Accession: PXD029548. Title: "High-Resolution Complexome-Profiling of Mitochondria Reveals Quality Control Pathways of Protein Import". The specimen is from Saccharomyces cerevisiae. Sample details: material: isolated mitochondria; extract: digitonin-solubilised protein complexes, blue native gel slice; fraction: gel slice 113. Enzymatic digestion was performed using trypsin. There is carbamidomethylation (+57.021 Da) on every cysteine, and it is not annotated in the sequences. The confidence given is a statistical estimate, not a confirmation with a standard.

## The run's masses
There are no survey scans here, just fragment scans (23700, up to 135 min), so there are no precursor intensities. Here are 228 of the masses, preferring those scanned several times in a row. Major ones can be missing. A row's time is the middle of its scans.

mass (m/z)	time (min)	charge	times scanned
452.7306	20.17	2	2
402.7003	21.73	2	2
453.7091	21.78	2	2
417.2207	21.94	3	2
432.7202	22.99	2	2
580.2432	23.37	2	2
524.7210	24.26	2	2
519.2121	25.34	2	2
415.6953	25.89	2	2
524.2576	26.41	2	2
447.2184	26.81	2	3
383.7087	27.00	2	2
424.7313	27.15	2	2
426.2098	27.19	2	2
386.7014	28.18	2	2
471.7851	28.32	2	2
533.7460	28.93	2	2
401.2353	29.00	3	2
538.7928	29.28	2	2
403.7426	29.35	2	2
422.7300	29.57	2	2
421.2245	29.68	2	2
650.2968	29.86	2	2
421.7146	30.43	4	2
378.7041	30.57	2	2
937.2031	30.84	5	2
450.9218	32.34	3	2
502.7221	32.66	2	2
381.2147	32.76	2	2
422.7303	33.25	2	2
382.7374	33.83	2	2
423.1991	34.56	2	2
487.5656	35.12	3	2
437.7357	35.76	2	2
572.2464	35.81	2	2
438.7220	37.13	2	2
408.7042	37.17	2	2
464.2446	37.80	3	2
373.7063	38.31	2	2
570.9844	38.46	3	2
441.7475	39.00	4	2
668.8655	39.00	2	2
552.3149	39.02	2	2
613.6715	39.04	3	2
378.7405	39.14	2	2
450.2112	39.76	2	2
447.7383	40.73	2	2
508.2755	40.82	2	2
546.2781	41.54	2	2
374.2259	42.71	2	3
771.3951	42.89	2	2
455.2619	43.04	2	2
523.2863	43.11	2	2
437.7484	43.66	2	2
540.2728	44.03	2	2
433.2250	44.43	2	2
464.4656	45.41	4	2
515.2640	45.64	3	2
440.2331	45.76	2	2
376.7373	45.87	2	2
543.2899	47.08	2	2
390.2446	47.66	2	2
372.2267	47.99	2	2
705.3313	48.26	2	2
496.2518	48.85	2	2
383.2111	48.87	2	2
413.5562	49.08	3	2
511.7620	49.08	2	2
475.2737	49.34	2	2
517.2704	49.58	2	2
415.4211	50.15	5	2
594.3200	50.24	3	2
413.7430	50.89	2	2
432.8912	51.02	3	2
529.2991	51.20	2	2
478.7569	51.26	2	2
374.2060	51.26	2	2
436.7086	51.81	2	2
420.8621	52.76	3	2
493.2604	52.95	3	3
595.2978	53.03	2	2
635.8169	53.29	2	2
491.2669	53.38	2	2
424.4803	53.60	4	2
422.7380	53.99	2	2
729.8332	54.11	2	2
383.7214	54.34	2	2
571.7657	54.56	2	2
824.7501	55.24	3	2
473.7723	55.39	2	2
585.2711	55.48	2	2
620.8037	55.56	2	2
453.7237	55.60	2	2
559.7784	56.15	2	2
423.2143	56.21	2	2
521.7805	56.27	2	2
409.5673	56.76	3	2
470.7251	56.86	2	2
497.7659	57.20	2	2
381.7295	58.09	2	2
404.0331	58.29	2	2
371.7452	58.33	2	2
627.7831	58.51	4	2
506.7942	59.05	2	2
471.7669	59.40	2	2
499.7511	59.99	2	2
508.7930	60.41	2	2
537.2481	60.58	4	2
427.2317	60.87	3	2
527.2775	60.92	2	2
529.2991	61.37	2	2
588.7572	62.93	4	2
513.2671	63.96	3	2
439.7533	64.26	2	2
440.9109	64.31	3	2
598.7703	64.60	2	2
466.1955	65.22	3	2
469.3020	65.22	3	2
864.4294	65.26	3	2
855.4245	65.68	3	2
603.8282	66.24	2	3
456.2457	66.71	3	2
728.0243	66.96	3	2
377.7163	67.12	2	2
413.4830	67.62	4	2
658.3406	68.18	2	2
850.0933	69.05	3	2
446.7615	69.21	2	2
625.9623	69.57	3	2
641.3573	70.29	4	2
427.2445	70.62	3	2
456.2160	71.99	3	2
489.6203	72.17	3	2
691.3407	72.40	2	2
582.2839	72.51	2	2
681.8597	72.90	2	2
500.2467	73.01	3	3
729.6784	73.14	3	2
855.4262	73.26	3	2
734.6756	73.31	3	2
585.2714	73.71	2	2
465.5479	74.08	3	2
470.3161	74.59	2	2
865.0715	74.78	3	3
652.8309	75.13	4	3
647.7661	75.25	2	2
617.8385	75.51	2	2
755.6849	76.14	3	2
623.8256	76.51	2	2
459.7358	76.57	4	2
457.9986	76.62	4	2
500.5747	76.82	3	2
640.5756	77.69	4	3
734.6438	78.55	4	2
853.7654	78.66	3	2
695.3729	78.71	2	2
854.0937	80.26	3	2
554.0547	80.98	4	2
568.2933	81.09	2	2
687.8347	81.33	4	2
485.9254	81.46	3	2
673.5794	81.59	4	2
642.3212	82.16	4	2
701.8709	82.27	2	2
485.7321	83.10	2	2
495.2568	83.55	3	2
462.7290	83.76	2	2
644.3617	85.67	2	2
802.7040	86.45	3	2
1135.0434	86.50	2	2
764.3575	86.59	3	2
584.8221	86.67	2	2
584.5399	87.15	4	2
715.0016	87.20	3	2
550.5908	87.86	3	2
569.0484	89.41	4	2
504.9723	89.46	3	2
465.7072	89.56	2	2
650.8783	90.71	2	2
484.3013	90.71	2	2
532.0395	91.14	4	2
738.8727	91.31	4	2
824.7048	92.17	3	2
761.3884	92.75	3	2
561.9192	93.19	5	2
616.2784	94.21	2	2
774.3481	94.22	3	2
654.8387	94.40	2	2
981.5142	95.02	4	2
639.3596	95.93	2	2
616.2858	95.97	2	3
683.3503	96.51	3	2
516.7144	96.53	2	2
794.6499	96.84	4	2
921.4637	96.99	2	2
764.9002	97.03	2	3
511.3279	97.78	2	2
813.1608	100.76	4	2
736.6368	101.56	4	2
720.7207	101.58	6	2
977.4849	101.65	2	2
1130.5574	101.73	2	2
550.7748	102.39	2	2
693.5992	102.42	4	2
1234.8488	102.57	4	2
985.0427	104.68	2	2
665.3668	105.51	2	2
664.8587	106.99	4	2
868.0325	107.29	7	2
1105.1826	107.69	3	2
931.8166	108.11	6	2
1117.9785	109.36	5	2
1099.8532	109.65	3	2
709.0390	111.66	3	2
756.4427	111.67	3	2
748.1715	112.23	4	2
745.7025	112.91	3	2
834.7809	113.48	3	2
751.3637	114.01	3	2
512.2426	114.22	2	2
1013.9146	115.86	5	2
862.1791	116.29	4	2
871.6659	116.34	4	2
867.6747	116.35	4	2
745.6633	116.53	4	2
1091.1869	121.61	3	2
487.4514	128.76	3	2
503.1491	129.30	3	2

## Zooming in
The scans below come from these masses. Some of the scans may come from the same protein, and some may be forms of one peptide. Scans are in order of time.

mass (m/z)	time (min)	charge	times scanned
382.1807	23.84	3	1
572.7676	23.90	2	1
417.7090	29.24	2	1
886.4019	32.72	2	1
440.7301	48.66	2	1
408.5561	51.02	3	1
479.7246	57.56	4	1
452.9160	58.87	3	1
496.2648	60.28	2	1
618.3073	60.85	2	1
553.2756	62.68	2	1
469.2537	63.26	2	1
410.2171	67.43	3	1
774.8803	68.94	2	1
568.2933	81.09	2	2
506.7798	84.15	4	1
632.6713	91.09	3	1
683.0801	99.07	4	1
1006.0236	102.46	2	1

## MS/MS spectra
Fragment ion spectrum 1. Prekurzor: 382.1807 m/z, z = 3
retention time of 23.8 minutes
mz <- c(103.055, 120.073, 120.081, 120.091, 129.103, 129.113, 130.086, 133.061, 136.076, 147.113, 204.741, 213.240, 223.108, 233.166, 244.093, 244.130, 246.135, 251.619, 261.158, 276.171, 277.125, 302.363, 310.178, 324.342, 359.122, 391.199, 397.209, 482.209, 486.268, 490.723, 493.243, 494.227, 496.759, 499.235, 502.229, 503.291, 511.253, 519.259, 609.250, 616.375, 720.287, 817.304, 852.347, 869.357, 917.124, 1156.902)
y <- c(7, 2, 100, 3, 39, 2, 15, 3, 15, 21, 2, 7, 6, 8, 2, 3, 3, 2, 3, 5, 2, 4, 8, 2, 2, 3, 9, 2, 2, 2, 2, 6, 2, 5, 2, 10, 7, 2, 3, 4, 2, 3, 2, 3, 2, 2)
Best hit: FKDQDNSYK
Est. probability: 99%
Protein: Threonine--tRNA ligase, mitochondrial (MST1, P07236)
Ions assigned: {"imm F": 120.081, "y1-H2O": 129.103, "y1-NH3": 130.086, "imm Y": 136.076, "y1": 147.113, "internal DQ": 244.093, "internal KD": 244.130, "b4-NH3++": 251.619, "b2": 276.171, "y2": 310.178, "internal DQD": 359.122, "b3": 391.199, "y3": 397.209, "y8-NH3++": 490.723, "y4-H2O": 493.243, "y4-NH3": 494.227, "y8++": 499.235, "b4-NH3": 502.229, "y4": 511.253, "b4": 519.259, "y5-NH3": 609.250, "y7-NH3": 852.347, "y7": 869.357}

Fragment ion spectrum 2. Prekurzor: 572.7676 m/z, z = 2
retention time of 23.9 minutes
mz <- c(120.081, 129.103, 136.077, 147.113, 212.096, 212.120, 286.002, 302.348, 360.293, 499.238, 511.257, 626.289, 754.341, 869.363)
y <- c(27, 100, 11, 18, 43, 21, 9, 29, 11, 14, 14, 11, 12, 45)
The same neutral mass as scan 1, in a different charge state and at about the same time. The peaks in common include scan 1's y1, y4, y7 and y8++.
Best hit: FKDQDNSYK
Est. probability: 99%
Protein: Threonine--tRNA ligase, mitochondrial (MST1, P07236)
Ions assigned: {"imm F": 120.081, "y1-H2O": 129.103, "imm Y": 136.077, "y1": 147.113, "y8++": 499.238, "y4": 511.257, "y5": 626.289, "y6": 754.341, "y7": 869.363}

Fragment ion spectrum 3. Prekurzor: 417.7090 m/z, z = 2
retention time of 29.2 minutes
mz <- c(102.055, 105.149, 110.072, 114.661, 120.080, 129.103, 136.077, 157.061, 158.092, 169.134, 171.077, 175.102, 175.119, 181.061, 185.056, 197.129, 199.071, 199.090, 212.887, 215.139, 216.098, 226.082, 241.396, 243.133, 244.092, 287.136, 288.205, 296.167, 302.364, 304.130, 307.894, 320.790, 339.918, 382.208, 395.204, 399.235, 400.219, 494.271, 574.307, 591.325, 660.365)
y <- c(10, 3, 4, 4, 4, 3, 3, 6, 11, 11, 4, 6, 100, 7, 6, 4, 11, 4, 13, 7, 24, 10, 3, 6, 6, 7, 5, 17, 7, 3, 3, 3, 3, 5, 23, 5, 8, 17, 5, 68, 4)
Best hit: NEPVGYR
Est. probability: 95%
Protein: Threonine--tRNA ligase, mitochondrial (MST1, P07236)
Ions assigned: {"imm E": 102.055, "imm Y": 136.077, "y1-NH3": 158.092, "internal PV-CO": 169.134, "y1": 175.119, "internal PV": 197.129, "a2": 216.098, "b2-H2O": 226.082, "b2": 244.092, "y5++": 296.167, "y3": 395.204, "y4": 494.271, "y5": 591.325}

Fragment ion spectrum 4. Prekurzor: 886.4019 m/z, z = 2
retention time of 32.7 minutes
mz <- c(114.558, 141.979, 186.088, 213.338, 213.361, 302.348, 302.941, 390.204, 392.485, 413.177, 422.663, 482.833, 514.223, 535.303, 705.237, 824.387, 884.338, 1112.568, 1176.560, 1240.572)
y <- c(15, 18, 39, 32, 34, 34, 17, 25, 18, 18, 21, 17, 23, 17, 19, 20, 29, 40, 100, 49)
Best hit: NASSATPATM(+15.99)TSM(+15.99)VSQR
Est. probability: 90%
Protein: Threonine--tRNA ligase, mitochondrial (MST1, P07236)
Ions assigned: {"b2": 186.088, "y3": 390.204, "b5-H2O": 413.177, "b6-H2O": 514.223, "y7": 824.387, "y11-CH4SO": 1176.560, "y11": 1240.572}

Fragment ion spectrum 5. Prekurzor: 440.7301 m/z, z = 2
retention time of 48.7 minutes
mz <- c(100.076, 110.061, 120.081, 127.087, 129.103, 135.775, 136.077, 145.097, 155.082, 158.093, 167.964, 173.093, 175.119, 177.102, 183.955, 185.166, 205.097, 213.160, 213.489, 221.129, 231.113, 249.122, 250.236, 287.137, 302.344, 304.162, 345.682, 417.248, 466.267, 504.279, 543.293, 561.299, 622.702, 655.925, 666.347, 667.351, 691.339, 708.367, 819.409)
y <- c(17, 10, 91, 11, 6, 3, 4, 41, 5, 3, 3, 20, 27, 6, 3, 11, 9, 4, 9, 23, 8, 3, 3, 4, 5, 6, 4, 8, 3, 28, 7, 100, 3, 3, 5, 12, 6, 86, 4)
Best hit: ATFGSIER
Est. probability: 99%
Protein: Threonine--tRNA ligase, mitochondrial (MST1, P07236)
Ions assigned: {"imm F": 120.081, "a2": 145.097, "b2-H2O": 155.082, "y1-NH3": 158.093, "b2": 173.093, "y1": 175.119, "internal FG-CO": 177.102, "internal FG": 205.097, "internal TF-CO": 221.129, "internal TF-H2O": 231.113, "internal TF": 249.122, "y2-NH3": 287.137, "y2": 304.162, "y6-H2O++": 345.682, "y3": 417.248, "y4": 504.279, "y5-H2O": 543.293, "y5": 561.299, "y6-NH3": 691.339, "y6": 708.367}

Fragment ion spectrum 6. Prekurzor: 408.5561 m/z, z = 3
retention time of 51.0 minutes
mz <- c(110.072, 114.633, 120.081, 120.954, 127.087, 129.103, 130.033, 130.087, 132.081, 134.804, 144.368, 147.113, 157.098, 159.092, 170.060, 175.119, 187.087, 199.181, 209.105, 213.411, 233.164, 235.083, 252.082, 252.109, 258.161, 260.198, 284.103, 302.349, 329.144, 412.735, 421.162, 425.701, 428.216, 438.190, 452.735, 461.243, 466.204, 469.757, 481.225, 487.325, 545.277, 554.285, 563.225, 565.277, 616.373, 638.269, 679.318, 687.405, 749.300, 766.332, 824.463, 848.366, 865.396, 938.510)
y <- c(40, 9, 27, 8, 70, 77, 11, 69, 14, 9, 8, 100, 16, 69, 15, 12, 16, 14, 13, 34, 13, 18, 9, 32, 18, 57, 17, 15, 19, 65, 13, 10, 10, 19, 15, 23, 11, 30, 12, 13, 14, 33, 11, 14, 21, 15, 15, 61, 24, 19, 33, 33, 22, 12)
Best hit: VWNHAEQVLK
Est. probability: 99%
Protein: Threonine--tRNA ligase, mitochondrial (MST1, P07236)
Ions assigned: {"imm H": 110.072, "y1-H2O": 129.103, "y1-NH3": 130.087, "y1": 147.113, "imm W": 159.092, "internal HA": 209.105, "internal NH": 252.109, "a2": 258.161, "y2": 260.198, "internal AEQ": 329.144, "y7++": 412.735, "internal AEQV": 428.216, "internal WNH": 438.190, "y8-NH3++": 461.243, "internal HAEQ": 466.204, "y8++": 469.757, "y4": 487.325, "y9-NH3++": 554.285, "y5": 616.373, "y6": 687.405, "y7": 824.463, "b7-NH3": 848.366, "b7": 865.396, "y8": 938.510}

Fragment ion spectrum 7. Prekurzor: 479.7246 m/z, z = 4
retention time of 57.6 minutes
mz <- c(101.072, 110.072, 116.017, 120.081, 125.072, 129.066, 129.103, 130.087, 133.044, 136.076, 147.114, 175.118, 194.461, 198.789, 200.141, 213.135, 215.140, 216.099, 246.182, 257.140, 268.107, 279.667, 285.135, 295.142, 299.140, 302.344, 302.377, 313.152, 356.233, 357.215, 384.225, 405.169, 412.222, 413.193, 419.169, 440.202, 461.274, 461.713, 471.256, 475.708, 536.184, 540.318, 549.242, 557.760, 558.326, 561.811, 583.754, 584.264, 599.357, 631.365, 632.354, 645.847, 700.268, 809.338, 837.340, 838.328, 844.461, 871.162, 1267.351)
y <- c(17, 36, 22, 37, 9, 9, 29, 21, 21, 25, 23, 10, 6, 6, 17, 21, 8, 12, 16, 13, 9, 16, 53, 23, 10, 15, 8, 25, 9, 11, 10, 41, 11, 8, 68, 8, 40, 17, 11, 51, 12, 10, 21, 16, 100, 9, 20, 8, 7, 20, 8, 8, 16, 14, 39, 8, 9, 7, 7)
Best hit: FHQDDGHIFCTPSQVK
Est. probability: 99%
Protein: Threonine--tRNA ligase, mitochondrial (MST1, P07236)
Ions assigned: {"imm Q": 101.072, "imm H": 110.072, "imm F": 120.081, "y1-H2O": 129.103, "y1-NH3": 130.087, "imm C(cam)": 133.044, "y1": 147.114, "internal SQ": 216.099, "y2": 246.182, "a2": 257.140, "y5++": 279.667, "b2": 285.135, "internal PSQ-H2O": 295.142, "internal PSQ": 313.152, "y3-H2O": 356.233, "y3-NH3": 357.215, "internal PSQV": 412.222, "b3": 413.193, "b7++": 419.169, "y4": 461.274, "b8++": 475.708, "y5-H2O": 540.318, "b9++": 549.242, "y5": 558.326, "b6": 700.268, "a7": 809.338, "b7": 837.340}

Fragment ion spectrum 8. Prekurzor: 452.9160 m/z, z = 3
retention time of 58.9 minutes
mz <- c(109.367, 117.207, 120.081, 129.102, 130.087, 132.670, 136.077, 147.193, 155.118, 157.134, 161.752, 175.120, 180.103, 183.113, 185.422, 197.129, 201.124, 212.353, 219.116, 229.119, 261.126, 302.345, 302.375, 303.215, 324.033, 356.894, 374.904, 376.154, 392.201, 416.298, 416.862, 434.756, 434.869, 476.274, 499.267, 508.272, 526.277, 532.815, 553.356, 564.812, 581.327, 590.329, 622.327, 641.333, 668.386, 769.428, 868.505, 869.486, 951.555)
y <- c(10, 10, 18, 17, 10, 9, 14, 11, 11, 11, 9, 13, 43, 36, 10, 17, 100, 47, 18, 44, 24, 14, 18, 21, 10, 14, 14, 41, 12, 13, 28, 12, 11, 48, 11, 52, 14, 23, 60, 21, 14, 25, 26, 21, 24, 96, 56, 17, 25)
Best hit: LDIM(+15.99)VTDHLRK
Est. probability: 99%
Protein: Threonine--tRNA ligase, mitochondrial (MST1, P07236)
Ions assigned: {"y1-H2O": 129.102, "y1-NH3": 130.087, "a2": 201.124, "b2": 229.119, "internal IM(+15.99)": 261.126, "y2": 303.215, "internal DIM(+15.99)": 376.154, "y3": 416.298, "y7++": 434.756, "y8-CH4SO++": 476.274, "y8-H2O++": 499.267, "y8++": 508.272, "y9-CH4SO++": 532.815, "y4": 553.356, "y9++": 564.812, "y10-CH4SO++": 590.329, "y10++": 622.327, "y5": 668.386, "y6": 769.428, "y7": 868.505}

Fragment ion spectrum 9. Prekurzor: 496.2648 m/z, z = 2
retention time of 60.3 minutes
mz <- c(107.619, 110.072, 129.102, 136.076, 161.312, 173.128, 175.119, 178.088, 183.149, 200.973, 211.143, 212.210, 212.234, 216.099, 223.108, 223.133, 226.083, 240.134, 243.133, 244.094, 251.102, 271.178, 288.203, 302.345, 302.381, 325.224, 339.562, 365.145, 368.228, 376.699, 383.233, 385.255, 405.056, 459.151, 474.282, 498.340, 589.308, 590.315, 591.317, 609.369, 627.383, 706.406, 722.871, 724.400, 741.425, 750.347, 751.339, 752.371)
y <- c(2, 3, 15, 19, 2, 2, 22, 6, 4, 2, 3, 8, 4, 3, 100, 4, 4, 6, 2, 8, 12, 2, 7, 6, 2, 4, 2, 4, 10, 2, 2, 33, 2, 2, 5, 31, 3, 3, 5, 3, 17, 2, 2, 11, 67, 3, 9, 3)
Best hit: SYNELPLR
Est. probability: 99%
Protein: Threonine--tRNA ligase, mitochondrial (MST1, P07236)
Ions assigned: {"imm Y": 136.076, "y1": 175.119, "internal LP-CO": 183.149, "internal LP": 211.143, "internal NE-CO": 216.099, "a2": 223.108, "internal NE-H2O": 226.083, "internal EL": 243.133, "internal NE": 244.094, "b2": 251.102, "y2-NH3": 271.178, "y2": 288.203, "b3": 365.145, "y3-NH3": 368.228, "y3": 385.255, "y4": 498.340, "y5-H2O": 609.369, "y5": 627.383, "y6-NH3": 724.400, "y6": 741.425}

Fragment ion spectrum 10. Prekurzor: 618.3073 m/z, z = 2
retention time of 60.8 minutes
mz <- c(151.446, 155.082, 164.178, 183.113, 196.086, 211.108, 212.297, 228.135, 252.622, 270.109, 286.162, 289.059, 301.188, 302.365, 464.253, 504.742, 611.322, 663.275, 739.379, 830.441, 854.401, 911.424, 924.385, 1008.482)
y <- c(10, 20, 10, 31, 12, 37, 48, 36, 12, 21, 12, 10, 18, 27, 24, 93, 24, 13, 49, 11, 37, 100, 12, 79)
Best hit: LNPGDGAFYGPK
Est. probability: 99%
Protein: Threonine--tRNA ligase, mitochondrial (MST1, P07236)
Ions assigned: {"internal PG": 155.082, "b2-NH3": 211.108, "b2": 228.135, "internal PGD": 270.109, "y3": 301.188, "y4": 464.253, "y10++": 504.742, "y5": 611.322, "y7": 739.379, "y8": 854.401, "y9": 911.424, "y10": 1008.482}

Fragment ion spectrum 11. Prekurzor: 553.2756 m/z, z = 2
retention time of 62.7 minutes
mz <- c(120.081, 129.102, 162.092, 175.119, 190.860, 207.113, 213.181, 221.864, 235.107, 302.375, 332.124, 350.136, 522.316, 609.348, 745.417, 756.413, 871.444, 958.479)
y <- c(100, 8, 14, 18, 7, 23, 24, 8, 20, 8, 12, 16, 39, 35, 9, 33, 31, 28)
Best hit: FSDFSPLHR
Est. probability: 99%
Protein: Threonine--tRNA ligase, mitochondrial (MST1, P07236)
Ions assigned: {"imm F": 120.081, "y1": 175.119, "a2": 207.113, "b2": 235.107, "b3-H2O": 332.124, "b3": 350.136, "y4": 522.316, "y5": 609.348, "y6": 756.413, "y7": 871.444, "y8": 958.479}

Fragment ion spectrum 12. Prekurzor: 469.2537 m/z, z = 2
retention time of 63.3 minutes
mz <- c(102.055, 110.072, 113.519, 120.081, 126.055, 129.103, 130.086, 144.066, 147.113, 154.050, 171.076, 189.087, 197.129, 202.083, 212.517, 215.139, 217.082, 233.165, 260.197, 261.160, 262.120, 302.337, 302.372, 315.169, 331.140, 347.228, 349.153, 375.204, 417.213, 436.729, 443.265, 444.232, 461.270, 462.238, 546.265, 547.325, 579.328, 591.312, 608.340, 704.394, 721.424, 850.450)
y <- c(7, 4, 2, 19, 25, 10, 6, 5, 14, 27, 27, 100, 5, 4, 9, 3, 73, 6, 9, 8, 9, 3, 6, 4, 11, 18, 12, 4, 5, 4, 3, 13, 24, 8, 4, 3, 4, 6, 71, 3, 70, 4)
Best hit: SEIFNSLK
Est. probability: 99%
Protein: Threonine--tRNA ligase, mitochondrial (MST1, P07236)
Ions assigned: {"imm E": 102.055, "imm F": 120.081, "y1-H2O": 129.103, "y1-NH3": 130.086, "y1": 147.113, "a2": 189.087, "internal NS": 202.083, "b2": 217.082, "internal IF-CO": 233.165, "y2": 260.197, "internal IF": 261.160, "internal FN": 262.120, "internal NSL": 315.169, "internal FNS-H2O": 331.140, "y3": 347.228, "internal FNS": 349.153, "internal IFN": 375.204, "y4-H2O": 443.265, "y4": 461.270, "internal IFNS": 462.238, "y5-NH3": 591.312, "y5": 608.340, "y6-NH3": 704.394, "y6": 721.424}

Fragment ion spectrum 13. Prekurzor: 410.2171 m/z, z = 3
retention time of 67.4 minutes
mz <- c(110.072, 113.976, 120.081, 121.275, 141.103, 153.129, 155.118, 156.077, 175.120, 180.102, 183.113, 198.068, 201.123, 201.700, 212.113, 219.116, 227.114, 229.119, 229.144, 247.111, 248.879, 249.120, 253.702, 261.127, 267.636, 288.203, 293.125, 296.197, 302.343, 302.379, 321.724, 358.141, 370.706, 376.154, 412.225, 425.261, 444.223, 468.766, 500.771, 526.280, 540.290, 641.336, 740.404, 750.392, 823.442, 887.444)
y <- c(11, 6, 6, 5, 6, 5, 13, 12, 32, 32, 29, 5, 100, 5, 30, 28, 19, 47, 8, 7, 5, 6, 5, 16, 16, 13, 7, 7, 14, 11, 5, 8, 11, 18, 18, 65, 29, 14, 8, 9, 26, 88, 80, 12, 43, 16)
Against scan 8, this peptide measures about 128.10 Da lighter. The peaks in common include scan 8's b2. Moved by the same mass: scan 8's y2 to 175.120 (y1 here), y3 to 288.203 (y2 here), y4 to 425.261 (y3 here), y5 to 540.290 (y4 here), y6 to 641.336 (y5 here).
Best hit: LDIM(+15.99)VTDHLR
Est. probability: 99%
Protein: Threonine--tRNA ligase, mitochondrial (MST1, P07236)
Ions assigned: {"imm H": 110.072, "y1": 175.120, "a2": 201.123, "internal M(+15.99)V-CO": 219.116, "b2": 229.119, "internal M(+15.99)V": 247.111, "internal IM(+15.99)": 261.127, "y2": 288.203, "y6++": 370.706, "internal DIM(+15.99)": 376.154, "y7-CH4SO++": 412.225, "y3": 425.261, "y7++": 444.223, "y8-CH4SO++": 468.766, "y8++": 500.771, "y4": 540.290, "y5": 641.336, "y6": 740.404, "y7-CH4SO": 823.442, "y7": 887.444}

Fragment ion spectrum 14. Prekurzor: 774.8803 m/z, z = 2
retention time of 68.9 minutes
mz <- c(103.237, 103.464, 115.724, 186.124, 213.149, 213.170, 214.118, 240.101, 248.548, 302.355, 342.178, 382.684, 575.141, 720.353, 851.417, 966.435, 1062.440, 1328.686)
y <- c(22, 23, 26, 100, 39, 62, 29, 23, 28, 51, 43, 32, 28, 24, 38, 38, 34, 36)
Best hit: NVQQLDMCTALQK
Est. probability: 90%
Protein: Threonine--tRNA ligase, mitochondrial (MST1, P07236)
Ions assigned: {"a2": 186.124, "b2": 214.118, "b3": 342.178, "y7": 851.417, "y8": 966.435}

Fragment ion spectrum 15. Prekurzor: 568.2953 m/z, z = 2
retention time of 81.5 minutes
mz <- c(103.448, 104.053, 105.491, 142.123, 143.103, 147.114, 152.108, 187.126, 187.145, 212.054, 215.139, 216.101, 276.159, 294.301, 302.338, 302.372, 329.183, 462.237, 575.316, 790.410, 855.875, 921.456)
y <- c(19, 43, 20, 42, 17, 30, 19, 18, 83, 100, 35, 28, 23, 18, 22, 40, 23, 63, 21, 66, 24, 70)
Best hit: LTMSQIWEK
Est. probability: 99%
Protein: Threonine--tRNA ligase, mitochondrial (MST1, P07236)
Ions assigned: {"imm M": 104.053, "y1": 147.114, "a2": 187.145, "b2": 215.139, "y2": 276.159, "internal SQI": 329.183, "y3": 462.237, "y4": 575.316, "y6": 790.410, "y7": 921.456}

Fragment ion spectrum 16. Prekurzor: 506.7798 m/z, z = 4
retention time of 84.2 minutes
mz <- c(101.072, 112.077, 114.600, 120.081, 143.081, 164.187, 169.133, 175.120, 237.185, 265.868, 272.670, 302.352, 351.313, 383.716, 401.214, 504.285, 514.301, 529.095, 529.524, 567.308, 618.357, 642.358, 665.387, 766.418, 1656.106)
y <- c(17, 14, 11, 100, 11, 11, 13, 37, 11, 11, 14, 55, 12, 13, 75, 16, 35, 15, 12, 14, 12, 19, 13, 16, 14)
Best hit: KTHQVATIQLDFQLPER
Est. probability: 90%
Protein: Threonine--tRNA ligase, mitochondrial (MST1, P07236)
Ions assigned: {"imm Q": 101.072, "imm F": 120.081, "y1": 175.120, "b7++": 383.716, "y3": 401.214, "b9++": 504.285, "y4": 514.301, "y5": 642.358, "b7": 766.418}

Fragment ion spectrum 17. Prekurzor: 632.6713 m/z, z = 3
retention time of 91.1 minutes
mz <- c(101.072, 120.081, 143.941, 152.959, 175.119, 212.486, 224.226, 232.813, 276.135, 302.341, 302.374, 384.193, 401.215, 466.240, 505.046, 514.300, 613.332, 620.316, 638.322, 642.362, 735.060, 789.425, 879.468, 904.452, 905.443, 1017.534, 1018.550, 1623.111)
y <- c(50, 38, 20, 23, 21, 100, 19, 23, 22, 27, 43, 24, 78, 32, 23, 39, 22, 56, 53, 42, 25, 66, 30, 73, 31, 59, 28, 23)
Relative to scan 16, this peptide measures about 128.10 Da lighter. Recurring here: that scan's y1, y3, y4 and y5. Moved by the same mass: that scan's b7 to 638.322 (b6 here).
Best hit: THQVATIQLDFQLPER
Est. probability: 99%
Protein: Threonine--tRNA ligase, mitochondrial (MST1, P07236)
Ions assigned: {"imm Q": 101.072, "imm F": 120.081, "y1": 175.119, "internal FQ": 276.135, "y3-NH3": 384.193, "y3": 401.215, "b4": 466.240, "y4": 514.300, "b6-H2O": 620.316, "b6": 638.322, "y5": 642.362, "y6": 789.425, "b8": 879.468, "y7": 904.452, "y8": 1017.534}

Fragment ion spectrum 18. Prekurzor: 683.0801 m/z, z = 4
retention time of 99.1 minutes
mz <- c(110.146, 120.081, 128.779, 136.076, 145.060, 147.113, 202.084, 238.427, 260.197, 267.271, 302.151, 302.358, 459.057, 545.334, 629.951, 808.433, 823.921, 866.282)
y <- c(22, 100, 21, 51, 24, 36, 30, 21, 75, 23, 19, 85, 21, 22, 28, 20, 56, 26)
Best hit: GGSGAESNYFINFSTRPDHFIGDLK
Est. probability: 60%
Protein: Threonine--tRNA ligase, mitochondrial (MST1, P07236), if the peptide is right
Ions assigned: {"imm F": 120.081, "imm Y": 136.076, "internal GS": 145.060, "y1": 147.113, "b3": 202.084, "y2": 260.197, "y5": 545.334, "y14++": 823.921}

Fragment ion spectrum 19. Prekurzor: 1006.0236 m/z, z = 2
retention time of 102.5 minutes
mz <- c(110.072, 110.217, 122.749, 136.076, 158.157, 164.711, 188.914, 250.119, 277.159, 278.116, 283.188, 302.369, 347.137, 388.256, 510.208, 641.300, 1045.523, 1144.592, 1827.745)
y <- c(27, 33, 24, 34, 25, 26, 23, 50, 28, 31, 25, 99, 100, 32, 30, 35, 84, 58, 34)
Best hit: NYSYLIIVGDEEVQLQK
Est. probability: 90%
Protein: Threonine--tRNA ligase, mitochondrial (MST1, P07236)
Ions assigned: {"imm Y": 136.076, "a2": 250.119, "internal YL": 277.159, "b2": 278.116, "b3-H2O": 347.137, "y3": 388.256, "b5": 641.300, "y9": 1045.523, "y10": 1144.592}

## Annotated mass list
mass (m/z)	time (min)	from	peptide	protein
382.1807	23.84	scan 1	FKDQDNSYK	MST1
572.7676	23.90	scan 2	FKDQDNSYK	MST1
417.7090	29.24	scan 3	NEPVGYR	MST1
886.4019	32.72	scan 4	NASSATPATM(+15.99)TSM(+15.99)VSQR	MST1
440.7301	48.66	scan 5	ATFGSIER	MST1
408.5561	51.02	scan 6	VWNHAEQVLK	MST1
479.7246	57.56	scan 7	FHQDDGHIFCTPSQVK	MST1
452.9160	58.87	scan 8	LDIM(+15.99)VTDHLRK	MST1
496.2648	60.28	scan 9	SYNELPLR	MST1
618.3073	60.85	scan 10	LNPGDGAFYGPK	MST1
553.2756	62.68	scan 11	FSDFSPLHR	MST1
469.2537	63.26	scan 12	SEIFNSLK	MST1
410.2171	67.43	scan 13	LDIM(+15.99)VTDHLR	MST1
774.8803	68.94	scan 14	NVQQLDMCTALQK	MST1
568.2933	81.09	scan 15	LTMSQIWEK	MST1
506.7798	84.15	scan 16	KTHQVATIQLDFQLPER	MST1
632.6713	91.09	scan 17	THQVATIQLDFQLPER	MST1
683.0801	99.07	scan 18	GGSGAESNYFINFSTRPDHFIGDLK (uncertain)	MST1, if the peptide is right
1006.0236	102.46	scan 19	NYSYLIIVGDEEVQLQK	MST1

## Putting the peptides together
- Scans 1, 2, 3, 4, 5, 6, 7, 8, 9, 10, 11, 12, 13, 14, 15, 16, 17 and 19: 17 peptides of Threonine--tRNA ligase, mitochondrial (MST1, P07236). These scans cover residues 29-45, 146-162, 178-201, 241-250, 262-300, 305-313, 321-328, 359-371, 400-406, 414-430 and 445-453 of its 462 residues. Scan 18 may belong here too.